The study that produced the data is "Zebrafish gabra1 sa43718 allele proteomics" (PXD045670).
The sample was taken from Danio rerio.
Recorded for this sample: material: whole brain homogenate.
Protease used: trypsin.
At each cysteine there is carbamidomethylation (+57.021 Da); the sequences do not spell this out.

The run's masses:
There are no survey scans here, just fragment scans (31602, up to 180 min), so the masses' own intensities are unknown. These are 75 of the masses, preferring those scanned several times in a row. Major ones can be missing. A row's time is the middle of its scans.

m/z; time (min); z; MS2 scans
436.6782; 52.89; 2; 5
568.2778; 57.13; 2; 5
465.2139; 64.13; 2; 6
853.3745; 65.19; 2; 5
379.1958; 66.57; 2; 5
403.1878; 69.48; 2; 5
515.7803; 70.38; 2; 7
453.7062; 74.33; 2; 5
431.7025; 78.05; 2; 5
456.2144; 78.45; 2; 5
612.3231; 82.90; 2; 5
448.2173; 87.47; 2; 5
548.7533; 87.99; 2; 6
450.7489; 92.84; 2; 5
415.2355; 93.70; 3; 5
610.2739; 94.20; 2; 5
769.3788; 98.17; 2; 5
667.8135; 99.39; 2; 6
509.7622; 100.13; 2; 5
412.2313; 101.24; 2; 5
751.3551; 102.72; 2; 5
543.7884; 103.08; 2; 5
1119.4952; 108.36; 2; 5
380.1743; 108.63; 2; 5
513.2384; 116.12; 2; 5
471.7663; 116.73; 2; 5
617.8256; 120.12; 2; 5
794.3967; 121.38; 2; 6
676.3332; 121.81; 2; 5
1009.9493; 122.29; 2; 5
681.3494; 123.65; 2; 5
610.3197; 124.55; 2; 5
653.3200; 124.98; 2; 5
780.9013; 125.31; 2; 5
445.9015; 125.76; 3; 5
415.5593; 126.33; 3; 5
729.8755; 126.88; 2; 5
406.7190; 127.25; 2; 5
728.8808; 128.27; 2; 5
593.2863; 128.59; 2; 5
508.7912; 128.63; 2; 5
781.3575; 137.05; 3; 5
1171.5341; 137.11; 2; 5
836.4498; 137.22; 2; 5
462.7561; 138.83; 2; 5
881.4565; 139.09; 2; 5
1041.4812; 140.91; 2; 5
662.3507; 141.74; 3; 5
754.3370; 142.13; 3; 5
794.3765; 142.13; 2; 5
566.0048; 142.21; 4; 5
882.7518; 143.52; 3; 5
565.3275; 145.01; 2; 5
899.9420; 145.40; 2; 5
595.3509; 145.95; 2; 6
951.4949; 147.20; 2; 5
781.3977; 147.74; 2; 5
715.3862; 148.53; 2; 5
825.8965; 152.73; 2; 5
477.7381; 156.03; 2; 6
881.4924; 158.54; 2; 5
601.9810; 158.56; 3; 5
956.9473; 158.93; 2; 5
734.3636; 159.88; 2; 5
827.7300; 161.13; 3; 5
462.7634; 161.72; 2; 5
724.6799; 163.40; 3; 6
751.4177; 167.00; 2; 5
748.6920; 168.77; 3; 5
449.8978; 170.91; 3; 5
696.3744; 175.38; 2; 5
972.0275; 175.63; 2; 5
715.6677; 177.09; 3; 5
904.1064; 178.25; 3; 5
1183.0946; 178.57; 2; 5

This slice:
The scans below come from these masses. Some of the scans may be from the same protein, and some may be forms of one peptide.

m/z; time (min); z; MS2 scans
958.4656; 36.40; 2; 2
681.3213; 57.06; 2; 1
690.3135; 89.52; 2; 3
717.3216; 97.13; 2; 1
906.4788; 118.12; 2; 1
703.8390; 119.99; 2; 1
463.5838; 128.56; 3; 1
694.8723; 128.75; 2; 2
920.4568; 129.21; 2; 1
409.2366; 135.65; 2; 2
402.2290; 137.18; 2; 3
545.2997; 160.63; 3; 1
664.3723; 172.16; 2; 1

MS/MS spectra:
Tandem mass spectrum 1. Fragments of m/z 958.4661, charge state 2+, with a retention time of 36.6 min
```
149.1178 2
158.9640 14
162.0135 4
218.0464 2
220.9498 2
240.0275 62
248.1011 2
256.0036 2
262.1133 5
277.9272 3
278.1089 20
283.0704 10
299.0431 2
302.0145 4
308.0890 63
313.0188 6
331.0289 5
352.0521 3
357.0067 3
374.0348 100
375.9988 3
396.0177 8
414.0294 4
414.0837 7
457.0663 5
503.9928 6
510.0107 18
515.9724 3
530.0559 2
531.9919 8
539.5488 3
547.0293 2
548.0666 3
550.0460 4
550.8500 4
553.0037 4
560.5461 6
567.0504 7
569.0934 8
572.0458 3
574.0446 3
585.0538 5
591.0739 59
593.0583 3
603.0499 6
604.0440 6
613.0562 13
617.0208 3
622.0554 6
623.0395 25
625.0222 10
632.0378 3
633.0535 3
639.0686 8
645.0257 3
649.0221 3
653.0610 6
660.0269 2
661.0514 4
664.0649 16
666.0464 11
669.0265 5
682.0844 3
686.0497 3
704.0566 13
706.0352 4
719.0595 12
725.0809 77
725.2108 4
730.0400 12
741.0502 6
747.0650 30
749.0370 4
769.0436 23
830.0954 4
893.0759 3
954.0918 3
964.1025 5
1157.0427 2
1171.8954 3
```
Interpreted peaks: none made
ID: unidentified

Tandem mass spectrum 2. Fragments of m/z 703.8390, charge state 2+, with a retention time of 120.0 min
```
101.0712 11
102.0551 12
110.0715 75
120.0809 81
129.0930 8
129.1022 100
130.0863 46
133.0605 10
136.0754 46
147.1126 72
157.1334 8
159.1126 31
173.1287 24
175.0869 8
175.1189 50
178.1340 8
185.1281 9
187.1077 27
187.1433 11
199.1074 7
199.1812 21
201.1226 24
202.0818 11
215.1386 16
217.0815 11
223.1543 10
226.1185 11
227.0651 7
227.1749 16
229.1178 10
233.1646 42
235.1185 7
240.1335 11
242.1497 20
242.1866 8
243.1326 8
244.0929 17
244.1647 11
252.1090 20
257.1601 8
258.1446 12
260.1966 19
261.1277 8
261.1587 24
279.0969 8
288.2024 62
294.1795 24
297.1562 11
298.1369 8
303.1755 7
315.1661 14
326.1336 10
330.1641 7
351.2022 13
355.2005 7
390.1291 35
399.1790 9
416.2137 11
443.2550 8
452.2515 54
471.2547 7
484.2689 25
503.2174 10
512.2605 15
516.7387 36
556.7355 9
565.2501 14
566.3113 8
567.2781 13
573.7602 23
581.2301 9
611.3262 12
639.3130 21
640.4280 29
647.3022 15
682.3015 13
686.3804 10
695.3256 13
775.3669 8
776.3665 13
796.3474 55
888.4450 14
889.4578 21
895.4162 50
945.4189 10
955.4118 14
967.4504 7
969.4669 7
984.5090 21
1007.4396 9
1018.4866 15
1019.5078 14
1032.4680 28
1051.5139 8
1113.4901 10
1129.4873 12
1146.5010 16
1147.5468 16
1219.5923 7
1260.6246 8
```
Interpreted peaks: {"y1": 147.11, "y2": 294.18, "y3": 351.20, "y4": 452.25, "y5": 567.28, "y6": 682.30, "y7": 796.35, "y8": 895.42, "y9": 1032.47, "y9++": 516.74, "y10": 1146.50, "y10++": 573.76, "y11++": 647.30, "b2": 261.16, "b4": 512.26, "b5": 611.33, "b8": 955.41, "b10": 1113.49, "y1-H2O": 129.10, "y1-NH3": 130.09, "y10-NH3": 1129.49, "y10-NH3++": 565.25, "a2": 233.16, "parent-NH3++": 695.33, "internal-FNH": 399.18, "immonium H": 110.07, "immonium F": 120.08}
ID: LFNHVNDDTGFK
How sure: 99%
Other possibilities: none found

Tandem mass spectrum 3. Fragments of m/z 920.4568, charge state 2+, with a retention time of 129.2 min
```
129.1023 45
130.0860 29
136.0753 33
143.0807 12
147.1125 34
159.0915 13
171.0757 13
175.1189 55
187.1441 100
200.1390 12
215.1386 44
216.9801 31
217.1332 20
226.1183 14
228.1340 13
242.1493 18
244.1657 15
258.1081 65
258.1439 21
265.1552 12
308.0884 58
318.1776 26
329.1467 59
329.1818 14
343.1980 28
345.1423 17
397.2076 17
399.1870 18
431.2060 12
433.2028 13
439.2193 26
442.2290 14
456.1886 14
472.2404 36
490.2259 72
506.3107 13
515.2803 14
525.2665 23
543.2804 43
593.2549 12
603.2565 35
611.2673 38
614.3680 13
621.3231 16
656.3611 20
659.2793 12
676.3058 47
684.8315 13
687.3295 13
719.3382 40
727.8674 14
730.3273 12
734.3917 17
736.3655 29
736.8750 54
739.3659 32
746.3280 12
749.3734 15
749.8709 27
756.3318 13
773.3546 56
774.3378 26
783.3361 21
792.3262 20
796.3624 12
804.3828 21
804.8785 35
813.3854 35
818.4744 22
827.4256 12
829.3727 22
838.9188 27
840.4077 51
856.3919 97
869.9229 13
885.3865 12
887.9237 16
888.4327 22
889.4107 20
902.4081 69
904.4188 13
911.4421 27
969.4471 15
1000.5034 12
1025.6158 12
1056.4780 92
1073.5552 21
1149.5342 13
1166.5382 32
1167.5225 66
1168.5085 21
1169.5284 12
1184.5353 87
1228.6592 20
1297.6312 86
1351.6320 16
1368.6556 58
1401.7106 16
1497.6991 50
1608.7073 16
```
Interpreted peaks: {"y1": 147.11, "y3": 439.22, "y5": 611.27, "y6": 739.37, "y7": 840.41, "y8": 969.45, "y9": 1056.48, "y10": 1184.54, "y11": 1297.63, "y12": 1368.66, "y12++": 684.83, "y13": 1497.70, "y14++": 813.39, "y15++": 869.92, "b2": 215.14, "b3": 343.20, "b4": 472.24, "b5": 543.28, "b6": 656.36, "b9": 1000.50, "b13": 1401.71, "y1-H2O": 129.10, "y1-NH3": 130.09, "y2-H2O": 258.14, "y5-H2O": 593.25, "y10-H2O": 1166.54, "y10-NH3": 1167.52, "y12-NH3": 1351.63, "y14-NH3": 1608.71, "y14-H2O++": 804.38, "y14-NH3++": 804.88, "b5-H2O": 525.27, "a2": 187.14, "a5": 515.28, "parent-H2O++": 911.44, "internal-LQ": 242.15, "internal-QE": 258.11, "internal-QEA": 329.15, "internal-IQS": 329.18, "internal-QSE": 345.14, "internal-LQEA": 442.23, "immonium Y": 136.08}
ID: TLQEAIQSETKGDYEK
How sure: 99%
Other possibilities: none found

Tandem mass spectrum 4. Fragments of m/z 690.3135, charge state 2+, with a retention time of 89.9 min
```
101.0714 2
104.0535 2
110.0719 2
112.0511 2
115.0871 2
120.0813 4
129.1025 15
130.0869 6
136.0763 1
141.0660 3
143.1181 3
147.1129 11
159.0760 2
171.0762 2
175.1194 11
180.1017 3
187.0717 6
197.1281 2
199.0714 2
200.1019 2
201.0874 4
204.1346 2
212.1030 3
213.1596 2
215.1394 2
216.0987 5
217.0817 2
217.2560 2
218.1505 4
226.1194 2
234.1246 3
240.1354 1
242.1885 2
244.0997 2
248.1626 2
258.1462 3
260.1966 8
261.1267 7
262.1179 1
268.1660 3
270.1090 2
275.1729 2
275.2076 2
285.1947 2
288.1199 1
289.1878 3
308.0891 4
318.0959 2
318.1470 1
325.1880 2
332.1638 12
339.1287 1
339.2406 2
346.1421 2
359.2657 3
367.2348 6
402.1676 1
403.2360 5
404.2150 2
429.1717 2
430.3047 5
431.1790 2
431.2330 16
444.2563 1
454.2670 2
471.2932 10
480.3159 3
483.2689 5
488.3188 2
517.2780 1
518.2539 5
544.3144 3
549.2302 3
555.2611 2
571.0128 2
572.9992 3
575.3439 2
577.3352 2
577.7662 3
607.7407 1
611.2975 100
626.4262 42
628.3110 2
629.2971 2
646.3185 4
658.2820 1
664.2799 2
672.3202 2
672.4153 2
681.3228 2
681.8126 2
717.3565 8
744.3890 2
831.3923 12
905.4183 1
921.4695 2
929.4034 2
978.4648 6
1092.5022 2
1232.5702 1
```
Interpreted peaks: {"y1": 147.11, "y2": 218.15, "y3": 289.19, "y4": 404.22, "y5": 518.25, "y6": 646.32, "y7": 717.36, "y8": 831.39, "y9": 978.46, "y10": 1092.50, "b2": 187.07, "b3": 288.12, "b4": 402.17, "b5": 549.23, "y1-H2O": 129.10, "y1-NH3": 130.09, "y6-H2O": 628.31, "y6-NH3": 629.30, "b3-H2O": 270.11, "a2": 159.08, "immonium Q": 101.07, "immonium F": 120.08}
ID: ADTNFNAQNDAAK
How sure: 99%
Other possibilities: none found

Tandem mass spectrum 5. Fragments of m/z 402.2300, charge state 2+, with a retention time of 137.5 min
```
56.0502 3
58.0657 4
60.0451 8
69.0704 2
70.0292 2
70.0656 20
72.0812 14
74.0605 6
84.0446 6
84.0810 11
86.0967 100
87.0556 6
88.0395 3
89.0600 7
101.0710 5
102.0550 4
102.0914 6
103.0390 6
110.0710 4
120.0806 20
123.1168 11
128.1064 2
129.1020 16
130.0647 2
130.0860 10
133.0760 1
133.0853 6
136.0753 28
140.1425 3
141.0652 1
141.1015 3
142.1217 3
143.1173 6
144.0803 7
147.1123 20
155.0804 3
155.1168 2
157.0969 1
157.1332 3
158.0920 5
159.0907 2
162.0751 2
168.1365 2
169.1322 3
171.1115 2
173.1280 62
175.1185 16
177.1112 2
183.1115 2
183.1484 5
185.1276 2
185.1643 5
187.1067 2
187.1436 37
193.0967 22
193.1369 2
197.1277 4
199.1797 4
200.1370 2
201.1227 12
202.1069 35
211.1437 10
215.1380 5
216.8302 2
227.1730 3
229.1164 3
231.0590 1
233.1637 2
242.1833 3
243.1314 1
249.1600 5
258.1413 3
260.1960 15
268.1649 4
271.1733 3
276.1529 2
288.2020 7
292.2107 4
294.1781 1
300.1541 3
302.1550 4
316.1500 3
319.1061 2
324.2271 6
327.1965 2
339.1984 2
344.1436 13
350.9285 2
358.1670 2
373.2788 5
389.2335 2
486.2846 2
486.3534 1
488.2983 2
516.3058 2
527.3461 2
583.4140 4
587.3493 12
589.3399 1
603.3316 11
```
Interpreted peaks: {"y1": 147.11, "y2": 260.20, "y3": 373.28, "y5": 603.33, "b2": 201.12, "b3": 316.15, "y1-H2O": 129.10, "y1-NH3": 130.09, "y2-H2O": 242.18, "b2-H2O": 183.11, "a1": 74.06, "a2": 173.13, "internal-DDI": 344.14, "immonium V": 72.08, "immonium K-NH3": 84.08, "immonium L/I": 86.10, "immonium D": 88.04}
ID: TVDDIIK
How sure: 75%
Other possibilities: TVDDLIK 5%; TVDDILK 5%

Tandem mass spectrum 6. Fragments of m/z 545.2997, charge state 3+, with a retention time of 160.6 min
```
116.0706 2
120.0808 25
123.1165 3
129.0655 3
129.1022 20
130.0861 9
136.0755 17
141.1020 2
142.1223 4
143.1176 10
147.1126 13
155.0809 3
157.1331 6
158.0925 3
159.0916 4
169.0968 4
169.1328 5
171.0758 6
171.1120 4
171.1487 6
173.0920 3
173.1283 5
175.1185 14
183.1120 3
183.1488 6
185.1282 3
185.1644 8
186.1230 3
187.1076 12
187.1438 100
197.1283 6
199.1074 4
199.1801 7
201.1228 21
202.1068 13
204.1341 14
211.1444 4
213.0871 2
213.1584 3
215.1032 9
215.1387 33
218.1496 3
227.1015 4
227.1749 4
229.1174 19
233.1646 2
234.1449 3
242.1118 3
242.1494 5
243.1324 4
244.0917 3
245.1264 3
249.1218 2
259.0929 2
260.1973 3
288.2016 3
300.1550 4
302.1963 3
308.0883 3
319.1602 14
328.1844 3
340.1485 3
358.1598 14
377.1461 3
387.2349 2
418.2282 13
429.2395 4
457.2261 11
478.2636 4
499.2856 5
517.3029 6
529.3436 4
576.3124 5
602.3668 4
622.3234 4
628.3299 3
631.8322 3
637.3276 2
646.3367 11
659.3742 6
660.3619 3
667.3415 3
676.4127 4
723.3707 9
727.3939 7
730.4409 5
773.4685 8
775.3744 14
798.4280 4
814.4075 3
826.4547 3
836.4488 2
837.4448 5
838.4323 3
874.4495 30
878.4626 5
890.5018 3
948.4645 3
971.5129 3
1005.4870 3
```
Interpreted peaks: {"y1": 147.11, "y2": 234.14, "y5": 622.32, "y6": 723.37, "y7": 836.45, "b4": 499.29, "b6": 727.39, "b7": 798.43, "y1-H2O": 129.10, "y1-NH3": 130.09, "y6-CH4SO": 659.37, "y9-NH3": 1005.49, "b2-H2O++": 120.08}
ID: KQELIDALTM[+15.9949]QLSK
How sure: 90%
Other possibilities: none found

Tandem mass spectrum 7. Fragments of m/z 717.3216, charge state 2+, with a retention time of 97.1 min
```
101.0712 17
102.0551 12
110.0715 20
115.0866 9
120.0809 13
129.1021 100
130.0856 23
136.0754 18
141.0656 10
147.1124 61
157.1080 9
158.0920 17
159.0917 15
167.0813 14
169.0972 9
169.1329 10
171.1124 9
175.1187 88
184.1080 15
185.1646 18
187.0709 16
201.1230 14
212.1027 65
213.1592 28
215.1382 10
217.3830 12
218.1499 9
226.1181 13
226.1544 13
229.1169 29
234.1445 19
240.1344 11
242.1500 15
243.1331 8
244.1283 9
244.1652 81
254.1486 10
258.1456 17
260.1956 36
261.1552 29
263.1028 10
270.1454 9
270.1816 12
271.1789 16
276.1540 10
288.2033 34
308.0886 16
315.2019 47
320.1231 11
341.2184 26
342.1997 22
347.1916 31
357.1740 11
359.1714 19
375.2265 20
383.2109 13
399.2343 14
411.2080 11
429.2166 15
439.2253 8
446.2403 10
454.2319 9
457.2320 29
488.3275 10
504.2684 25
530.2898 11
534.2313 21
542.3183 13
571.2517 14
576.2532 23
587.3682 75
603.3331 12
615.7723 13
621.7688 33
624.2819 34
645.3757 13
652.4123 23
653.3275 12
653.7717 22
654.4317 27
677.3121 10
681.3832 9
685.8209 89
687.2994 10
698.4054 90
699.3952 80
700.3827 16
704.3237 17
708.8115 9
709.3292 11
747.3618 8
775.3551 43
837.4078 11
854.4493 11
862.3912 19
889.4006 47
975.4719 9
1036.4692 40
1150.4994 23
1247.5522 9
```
Interpreted peaks: {"y1": 147.11, "y2": 276.15, "y3": 347.19, "y5": 576.25, "y6": 704.32, "y7": 775.36, "y8": 889.40, "y9": 1036.47, "y10": 1150.50, "y11": 1247.55, "y11++": 624.28, "b2": 187.07, "y1-H2O": 129.10, "y1-NH3": 130.09, "y2-H2O": 258.15, "y6-NH3": 687.30, "y11-NH3++": 615.77, "parent-NH3++": 708.81, "immonium Q": 101.07, "immonium E": 102.06, "immonium F": 120.08}
ID: ADPNFNAQNDAEK
How sure: 99%
Other possibilities: none found

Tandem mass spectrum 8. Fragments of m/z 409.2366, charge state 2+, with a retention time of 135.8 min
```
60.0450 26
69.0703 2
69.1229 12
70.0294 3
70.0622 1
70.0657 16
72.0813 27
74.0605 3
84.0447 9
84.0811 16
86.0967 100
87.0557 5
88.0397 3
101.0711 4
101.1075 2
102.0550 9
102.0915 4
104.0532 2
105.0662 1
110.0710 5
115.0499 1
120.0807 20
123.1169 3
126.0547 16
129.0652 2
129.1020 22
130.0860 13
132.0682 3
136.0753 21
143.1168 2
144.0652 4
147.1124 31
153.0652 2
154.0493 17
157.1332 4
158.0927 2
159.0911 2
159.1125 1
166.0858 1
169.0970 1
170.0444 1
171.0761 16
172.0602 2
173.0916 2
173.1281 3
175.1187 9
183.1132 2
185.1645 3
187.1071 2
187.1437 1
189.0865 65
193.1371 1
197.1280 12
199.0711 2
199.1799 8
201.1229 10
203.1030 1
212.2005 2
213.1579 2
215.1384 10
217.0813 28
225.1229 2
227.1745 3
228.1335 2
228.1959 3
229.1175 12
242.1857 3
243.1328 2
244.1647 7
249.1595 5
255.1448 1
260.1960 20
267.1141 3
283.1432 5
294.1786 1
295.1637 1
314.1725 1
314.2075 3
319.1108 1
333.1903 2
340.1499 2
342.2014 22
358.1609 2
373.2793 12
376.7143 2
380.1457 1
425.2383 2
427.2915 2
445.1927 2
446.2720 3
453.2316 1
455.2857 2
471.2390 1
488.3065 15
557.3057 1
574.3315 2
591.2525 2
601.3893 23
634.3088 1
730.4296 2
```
Interpreted peaks: {"y1": 147.11, "y2": 260.20, "y3": 373.28, "y4": 488.31, "y5": 601.39, "y6": 730.43, "b2": 217.08, "b4": 445.19, "y1-H2O": 129.10, "y1-NH3": 130.09, "y2-H2O": 242.19, "b2-H2O": 199.07, "a1": 60.05, "a2": 189.09, "internal-LL-CO": 199.18, "internal-ID-CO": 201.12, "internal-EI-CO": 215.14, "internal-EI-H2O": 225.12, "internal-LL": 227.17, "internal-ID": 229.12, "internal-EI": 243.13, "internal-EID-H2O": 340.15, "internal-IDL": 342.20, "internal-EID": 358.16, "internal-IDLL": 455.29, "immonium E-H2O": 84.04, "immonium K-NH3": 84.08, "immonium L/I": 86.10, "immonium D": 88.04, "immonium K": 101.11, "immonium E": 102.06}
ID: SEIDLLK
How sure: 80%
Other possibilities: SEIDILK 15%

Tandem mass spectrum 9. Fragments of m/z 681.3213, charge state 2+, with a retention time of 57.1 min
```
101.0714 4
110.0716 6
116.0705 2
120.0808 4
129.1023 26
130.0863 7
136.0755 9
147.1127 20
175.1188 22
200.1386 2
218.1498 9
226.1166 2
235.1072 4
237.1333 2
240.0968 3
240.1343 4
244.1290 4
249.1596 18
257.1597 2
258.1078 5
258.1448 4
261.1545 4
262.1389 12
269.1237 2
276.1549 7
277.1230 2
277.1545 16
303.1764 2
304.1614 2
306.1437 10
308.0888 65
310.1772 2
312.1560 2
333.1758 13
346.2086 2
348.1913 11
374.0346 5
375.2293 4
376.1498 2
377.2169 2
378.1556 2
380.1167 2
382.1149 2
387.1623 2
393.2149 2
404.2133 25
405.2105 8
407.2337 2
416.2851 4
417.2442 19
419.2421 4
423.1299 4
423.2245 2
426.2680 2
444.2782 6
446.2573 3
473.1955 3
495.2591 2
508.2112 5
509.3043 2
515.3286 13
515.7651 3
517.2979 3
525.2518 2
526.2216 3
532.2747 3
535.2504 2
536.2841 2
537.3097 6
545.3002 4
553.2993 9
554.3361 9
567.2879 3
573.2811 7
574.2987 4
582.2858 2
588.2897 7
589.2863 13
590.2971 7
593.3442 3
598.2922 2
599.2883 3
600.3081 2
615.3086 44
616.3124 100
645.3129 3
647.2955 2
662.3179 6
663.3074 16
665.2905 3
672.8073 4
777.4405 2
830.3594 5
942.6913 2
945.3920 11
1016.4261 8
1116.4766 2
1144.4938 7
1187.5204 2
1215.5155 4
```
Interpreted peaks: {"y1": 147.11, "y2": 218.15, "y3": 346.21, "y4": 417.24, "y5": 532.27, "y6": 647.30, "y9++": 515.77, "y10++": 573.28, "b7": 830.36, "b8": 945.39, "b8++": 473.20, "b9": 1016.43, "b10": 1144.49, "b11": 1215.52, "y1-H2O": 129.10, "y1-NH3": 130.09, "y2-H2O": 200.14, "a11": 1187.52, "parent-NH3++": 672.81, "immonium Q": 101.07}
ID: SEDRNIDDAQAK
How sure: 90%
Other possibilities: none found

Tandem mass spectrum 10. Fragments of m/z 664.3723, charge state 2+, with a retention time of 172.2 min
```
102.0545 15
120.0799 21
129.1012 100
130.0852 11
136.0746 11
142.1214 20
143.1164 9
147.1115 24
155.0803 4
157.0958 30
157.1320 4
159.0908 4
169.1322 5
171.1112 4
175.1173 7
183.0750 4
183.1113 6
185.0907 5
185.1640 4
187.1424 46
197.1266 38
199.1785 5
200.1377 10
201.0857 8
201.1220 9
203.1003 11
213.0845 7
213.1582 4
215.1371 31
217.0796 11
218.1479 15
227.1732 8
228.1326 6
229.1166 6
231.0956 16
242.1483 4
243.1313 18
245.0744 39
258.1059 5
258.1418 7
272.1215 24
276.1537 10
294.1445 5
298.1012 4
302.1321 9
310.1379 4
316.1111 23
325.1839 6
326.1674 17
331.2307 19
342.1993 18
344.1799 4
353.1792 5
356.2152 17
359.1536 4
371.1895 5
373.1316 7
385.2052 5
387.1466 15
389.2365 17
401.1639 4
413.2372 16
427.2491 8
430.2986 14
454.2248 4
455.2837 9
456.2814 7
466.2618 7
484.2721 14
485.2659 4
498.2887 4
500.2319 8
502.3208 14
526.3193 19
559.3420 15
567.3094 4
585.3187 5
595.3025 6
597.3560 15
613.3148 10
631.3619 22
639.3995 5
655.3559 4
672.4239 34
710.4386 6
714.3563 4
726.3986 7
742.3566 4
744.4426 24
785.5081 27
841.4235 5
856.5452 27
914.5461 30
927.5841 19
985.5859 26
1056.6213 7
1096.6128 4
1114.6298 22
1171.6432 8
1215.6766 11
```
Interpreted peaks: {"y1": 147.11, "y2": 218.15, "y3": 331.23, "y4": 430.30, "y5": 559.34, "y6": 672.42, "y7": 785.51, "y8": 856.55, "y9": 927.58, "y10": 1056.62, "y11": 1171.64, "b2": 157.10, "b3": 272.12, "b4": 401.16, "y1-NH3": 130.09, "y2-H2O": 200.14, "y2-NH3": 201.12, "y9-H2O++": 455.28, "a2": 129.10, "internal-DEA-H2O": 298.10, "internal-DEA": 316.11, "internal-IEV": 342.20, "internal-IIE": 356.22, "internal-EAAI": 385.21, "internal-DEAA": 387.15, "internal-EVLA": 413.24, "internal-AIIE": 427.25, "immonium E": 102.05}
ID: GVDEAAIIEVLAK
How sure: 90%
Other possibilities: none found
Probable co-eluting peptide: ITEAGLIEILEK, 2+, precursor 664.88. Ions: b2 215.14, y2 276.15, b3 344.18, y3 389.24, y4 502.32, b6 585.32, y5 631.36, y6 744.44, y8 914.55, y9 985.59, y10 1114.63, y11 1215.68

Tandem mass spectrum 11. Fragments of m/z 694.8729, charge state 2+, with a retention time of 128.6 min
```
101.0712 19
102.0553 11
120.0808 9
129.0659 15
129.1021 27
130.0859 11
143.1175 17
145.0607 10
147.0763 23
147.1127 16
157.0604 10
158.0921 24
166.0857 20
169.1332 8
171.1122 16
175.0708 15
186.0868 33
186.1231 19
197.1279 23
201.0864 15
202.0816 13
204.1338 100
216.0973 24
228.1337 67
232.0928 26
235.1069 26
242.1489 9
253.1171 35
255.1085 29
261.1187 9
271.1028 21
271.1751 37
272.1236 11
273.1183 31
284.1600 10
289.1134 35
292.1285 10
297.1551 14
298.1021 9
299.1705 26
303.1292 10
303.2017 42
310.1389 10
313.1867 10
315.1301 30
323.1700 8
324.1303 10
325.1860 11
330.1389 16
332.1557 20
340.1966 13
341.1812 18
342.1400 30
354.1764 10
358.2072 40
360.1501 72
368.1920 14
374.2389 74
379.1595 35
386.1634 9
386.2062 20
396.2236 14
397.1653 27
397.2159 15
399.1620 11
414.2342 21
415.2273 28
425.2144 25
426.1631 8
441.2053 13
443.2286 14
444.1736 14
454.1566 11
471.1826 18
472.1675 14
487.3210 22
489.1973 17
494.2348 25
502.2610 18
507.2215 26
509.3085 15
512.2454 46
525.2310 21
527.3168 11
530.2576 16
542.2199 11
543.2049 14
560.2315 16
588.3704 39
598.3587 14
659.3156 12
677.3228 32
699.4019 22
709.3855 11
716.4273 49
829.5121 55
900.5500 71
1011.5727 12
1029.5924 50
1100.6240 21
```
Interpreted peaks: {"y1": 147.11, "y2": 204.13, "y3": 303.20, "y4": 374.24, "y5": 487.32, "y6": 588.37, "y7": 716.43, "y8": 829.51, "y9": 900.55, "y10": 1029.59, "y11": 1100.62, "b2": 175.07, "b3": 289.11, "b4": 360.15, "b5": 489.20, "b6": 560.23, "y1-H2O": 129.10, "y1-NH3": 130.09, "y2-H2O": 186.12, "y7-NH3": 699.40, "y10-H2O": 1011.57, "b2-H2O": 157.06, "b3-H2O": 271.10, "b4-H2O": 342.14, "b5-H2O": 471.18, "b5-NH3": 472.17, "b6-H2O": 542.22, "b6-NH3": 543.20, "a2": 147.08, "a3": 261.12, "a4": 332.16, "internal-AVG": 228.13, "internal-SNA-H2O": 255.11, "internal-AEA": 272.12, "internal-SNA": 273.12, "internal-AIQ": 313.19, "internal-NAE": 315.13, "internal-NAEA": 386.16, "internal-AIQT": 414.23, "immonium Q": 101.07, "immonium E": 102.06}
ID: SSNAEAIQTIAVGK
How sure: 99%
Other possibilities: none found

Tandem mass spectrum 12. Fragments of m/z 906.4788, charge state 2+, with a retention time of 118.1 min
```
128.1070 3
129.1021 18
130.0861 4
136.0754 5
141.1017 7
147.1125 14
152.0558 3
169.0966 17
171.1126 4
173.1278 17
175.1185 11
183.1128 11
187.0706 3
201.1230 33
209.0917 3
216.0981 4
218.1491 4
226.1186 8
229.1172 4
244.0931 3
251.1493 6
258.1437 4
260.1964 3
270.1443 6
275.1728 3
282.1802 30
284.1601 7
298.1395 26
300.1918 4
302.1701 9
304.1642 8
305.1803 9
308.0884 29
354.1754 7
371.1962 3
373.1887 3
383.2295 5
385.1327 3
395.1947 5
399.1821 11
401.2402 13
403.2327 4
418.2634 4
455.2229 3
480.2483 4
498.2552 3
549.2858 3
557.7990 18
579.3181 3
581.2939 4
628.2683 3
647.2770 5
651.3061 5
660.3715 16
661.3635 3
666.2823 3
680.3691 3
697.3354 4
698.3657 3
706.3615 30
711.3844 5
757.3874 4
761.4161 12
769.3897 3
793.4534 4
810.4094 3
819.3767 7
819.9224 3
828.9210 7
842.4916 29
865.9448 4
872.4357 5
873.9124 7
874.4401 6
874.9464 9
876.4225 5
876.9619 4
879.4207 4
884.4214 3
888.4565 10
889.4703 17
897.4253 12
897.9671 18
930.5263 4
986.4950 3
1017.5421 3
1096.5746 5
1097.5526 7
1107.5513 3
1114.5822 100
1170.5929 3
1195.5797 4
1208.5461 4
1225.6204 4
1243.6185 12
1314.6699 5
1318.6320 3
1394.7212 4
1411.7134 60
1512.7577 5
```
Interpreted peaks: {"y1": 147.11, "y2": 218.15, "y3": 305.18, "y4": 418.26, "y7": 660.37, "y8": 761.42, "y9": 889.47, "y10": 1017.54, "y11": 1114.58, "y11++": 557.80, "y12": 1243.62, "y13": 1314.67, "y14": 1411.71, "y14++": 706.36, "y15": 1512.76, "b2": 201.12, "b3": 300.19, "b4": 401.24, "b7": 698.37, "y1-H2O": 129.10, "y1-NH3": 130.09, "y9-NH3": 872.44, "y11-H2O": 1096.57, "y11-NH3": 1097.55, "y11-NH3++": 549.29, "y12-H2O": 1225.62, "b2-H2O": 183.11, "b3-H2O": 282.18, "b4-H2O": 383.23, "b7-H2O": 680.37, "a2": 173.13, "parent-NH3++": 897.97, "internal-PA-CO": 141.10, "internal-PA": 169.10, "internal-TGG": 216.10, "internal-PQ": 226.12, "internal-TPA": 270.14, "internal-TVT-H2O": 284.16, "internal-PAE": 298.14, "internal-TVT": 302.17, "internal-PQQ": 354.18, "internal-PAEP": 395.19, "internal-PQQT": 455.22, "internal-PAEPQQ": 651.31}
ID: VTVTPAEPQQTGGQLSAK
How sure: 99%
Other possibilities: none found

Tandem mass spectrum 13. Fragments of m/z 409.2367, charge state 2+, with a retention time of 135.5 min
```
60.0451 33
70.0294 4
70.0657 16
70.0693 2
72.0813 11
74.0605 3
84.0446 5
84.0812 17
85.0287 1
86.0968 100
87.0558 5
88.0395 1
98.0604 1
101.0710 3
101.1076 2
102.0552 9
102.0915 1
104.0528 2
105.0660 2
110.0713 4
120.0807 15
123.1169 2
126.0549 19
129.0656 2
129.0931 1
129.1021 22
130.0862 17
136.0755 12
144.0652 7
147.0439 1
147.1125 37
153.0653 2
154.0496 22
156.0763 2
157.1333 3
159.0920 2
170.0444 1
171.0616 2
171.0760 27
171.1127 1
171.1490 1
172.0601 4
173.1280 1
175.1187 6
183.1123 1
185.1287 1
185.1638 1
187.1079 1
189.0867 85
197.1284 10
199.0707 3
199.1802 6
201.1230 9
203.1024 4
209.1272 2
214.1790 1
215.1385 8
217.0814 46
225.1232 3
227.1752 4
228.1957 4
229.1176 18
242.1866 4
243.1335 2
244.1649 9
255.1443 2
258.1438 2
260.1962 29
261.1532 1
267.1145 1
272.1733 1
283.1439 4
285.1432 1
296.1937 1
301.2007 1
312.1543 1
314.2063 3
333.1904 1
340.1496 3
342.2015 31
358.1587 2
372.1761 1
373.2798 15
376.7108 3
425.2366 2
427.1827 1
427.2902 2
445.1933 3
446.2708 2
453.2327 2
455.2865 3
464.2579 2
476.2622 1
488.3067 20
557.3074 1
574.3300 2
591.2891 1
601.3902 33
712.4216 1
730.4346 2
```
Interpreted peaks: {"y1": 147.11, "y2": 260.20, "y3": 373.28, "y4": 488.31, "y5": 601.39, "y5++": 301.20, "y6": 730.43, "b2": 217.08, "b4": 445.19, "y1-H2O": 129.10, "y1-NH3": 130.09, "y2-H2O": 242.19, "y6-H2O": 712.42, "b2-H2O": 199.07, "b3-H2O": 312.15, "b4-H2O": 427.18, "a1": 60.05, "a2": 189.09, "internal-LL-CO": 199.18, "internal-ID-CO": 201.12, "internal-EI-CO": 215.14, "internal-EI-H2O": 225.12, "internal-LL": 227.18, "internal-ID": 229.12, "internal-EI": 243.13, "internal-EID-H2O": 340.15, "internal-IDL": 342.20, "internal-EID": 358.16, "internal-IDLL": 455.29, "immonium E-H2O": 84.04, "immonium K-NH3": 84.08, "immonium L/I": 86.10, "immonium D": 88.04, "immonium K": 101.11, "immonium E": 102.06}
ID: SEIDLLK
How sure: 80%
Other possibilities: SEIDILK 15%

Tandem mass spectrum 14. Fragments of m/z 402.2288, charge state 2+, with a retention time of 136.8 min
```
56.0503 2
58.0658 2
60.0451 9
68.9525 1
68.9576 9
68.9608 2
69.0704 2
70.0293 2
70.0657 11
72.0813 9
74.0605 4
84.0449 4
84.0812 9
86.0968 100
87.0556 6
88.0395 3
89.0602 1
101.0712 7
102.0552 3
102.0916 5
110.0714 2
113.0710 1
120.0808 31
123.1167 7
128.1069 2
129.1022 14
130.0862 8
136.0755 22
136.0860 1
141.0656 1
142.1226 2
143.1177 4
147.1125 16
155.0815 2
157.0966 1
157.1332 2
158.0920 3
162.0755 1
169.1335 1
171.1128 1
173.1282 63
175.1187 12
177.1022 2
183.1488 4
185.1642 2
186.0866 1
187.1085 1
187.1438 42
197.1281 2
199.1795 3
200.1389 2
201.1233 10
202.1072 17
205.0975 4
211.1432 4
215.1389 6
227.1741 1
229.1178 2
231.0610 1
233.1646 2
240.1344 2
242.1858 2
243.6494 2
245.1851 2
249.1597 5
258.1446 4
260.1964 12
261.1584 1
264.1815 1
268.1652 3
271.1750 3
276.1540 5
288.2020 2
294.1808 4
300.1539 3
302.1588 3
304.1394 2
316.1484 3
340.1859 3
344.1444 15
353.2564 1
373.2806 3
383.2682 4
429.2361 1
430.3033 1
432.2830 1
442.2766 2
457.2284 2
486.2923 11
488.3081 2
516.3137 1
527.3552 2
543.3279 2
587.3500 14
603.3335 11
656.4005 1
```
Interpreted peaks: {"y1": 147.11, "y2": 260.20, "y3": 373.28, "y4": 488.31, "y5": 603.33, "b2": 201.12, "b3": 316.15, "y1-H2O": 129.10, "y1-NH3": 130.09, "y2-H2O": 242.19, "a1": 74.06, "a2": 173.13, "internal-DDI": 344.14, "internal-DDII": 457.23, "immonium V": 72.08, "immonium K-NH3": 84.08, "immonium L/I": 86.10, "immonium D": 88.04}
ID: TVDDIIK
How sure: 80%
Other possibilities: TVDDLIK 5%; TVDDILK 5%

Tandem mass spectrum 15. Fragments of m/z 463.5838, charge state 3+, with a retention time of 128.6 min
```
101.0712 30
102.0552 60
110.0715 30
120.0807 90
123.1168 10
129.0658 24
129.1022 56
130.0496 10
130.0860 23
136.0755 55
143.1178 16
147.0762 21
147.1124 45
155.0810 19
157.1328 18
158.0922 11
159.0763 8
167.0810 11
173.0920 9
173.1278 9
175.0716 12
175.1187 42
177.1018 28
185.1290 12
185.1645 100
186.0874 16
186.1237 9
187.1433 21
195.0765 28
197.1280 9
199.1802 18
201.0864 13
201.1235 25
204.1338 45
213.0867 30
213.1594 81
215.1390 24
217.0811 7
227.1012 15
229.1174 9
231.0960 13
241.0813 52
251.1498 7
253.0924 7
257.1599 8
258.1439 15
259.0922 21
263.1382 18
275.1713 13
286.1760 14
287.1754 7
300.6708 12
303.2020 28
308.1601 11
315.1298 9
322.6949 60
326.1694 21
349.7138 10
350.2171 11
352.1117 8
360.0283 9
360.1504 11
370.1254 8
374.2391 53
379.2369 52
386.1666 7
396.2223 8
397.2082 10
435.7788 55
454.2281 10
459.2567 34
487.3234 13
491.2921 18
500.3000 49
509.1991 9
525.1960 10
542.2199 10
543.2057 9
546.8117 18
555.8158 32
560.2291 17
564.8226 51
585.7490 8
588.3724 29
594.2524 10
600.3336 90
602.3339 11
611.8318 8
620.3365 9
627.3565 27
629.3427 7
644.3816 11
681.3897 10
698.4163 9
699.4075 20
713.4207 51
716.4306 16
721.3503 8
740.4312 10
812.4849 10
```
The same neutral mass as scan 11, at another charge and at about the same time. Shared peaks include that scan's b6, y1, y2, y3, y4, y5, y6 and y7.
Interpreted peaks: {"y1": 147.11, "y2": 204.13, "y3": 303.20, "y4": 374.24, "y5": 487.32, "y6": 588.37, "y7": 716.43, "b2": 175.07, "b4": 360.15, "b6": 560.23, "y1-H2O": 129.10, "y1-NH3": 130.09, "y2-H2O": 186.12, "y3-NH3": 286.18, "y7-H2O": 698.42, "y7-NH3": 699.41, "y7-H2O++": 349.71, "y8-NH3": 812.48, "b6-H2O": 542.22, "b6-NH3": 543.21, "a2": 147.08, "immonium Q": 101.07, "immonium E": 102.06}
ID: SSNAEAIQTIAVGK
How sure: 99%
Other possibilities: none found

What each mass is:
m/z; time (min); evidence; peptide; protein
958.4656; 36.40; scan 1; unknown; -
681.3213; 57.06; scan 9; SEDRNIDDAQAK; anxa1c
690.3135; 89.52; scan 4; ADTNFNAQNDAAK; anxa1c
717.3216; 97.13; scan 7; ADPNFNAQNDAEK; a variant or close relative of anxa1c
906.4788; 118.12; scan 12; VTVTPAEPQQTGGQLSAK; palm2akap2
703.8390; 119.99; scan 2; LFNHVNDDTGFK; anxa1c
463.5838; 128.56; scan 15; SSNAEAIQTIAVGK; ctrb.1
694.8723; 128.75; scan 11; SSNAEAIQTIAVGK; ctrb.1
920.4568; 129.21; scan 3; TLQEAIQSETKGDYEK; anxa1c
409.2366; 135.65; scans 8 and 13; SEIDLLK (I or L uncertain); anxa1c
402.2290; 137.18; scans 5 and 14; TVDDIIK (I or L uncertain); cad
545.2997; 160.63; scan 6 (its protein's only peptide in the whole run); KQELIDALTM[+15.9949]QLSK; xrcc6 (rests on one peptide)
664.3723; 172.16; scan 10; GVDEAAIIEVLAK; a variant or close relative of anxa1c

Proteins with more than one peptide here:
- Scans 2, 3, 4, 7, 8, 9, 10 and 13: 7 peptides of Annexin (anxa1c, Q804H0) or of its close relatives.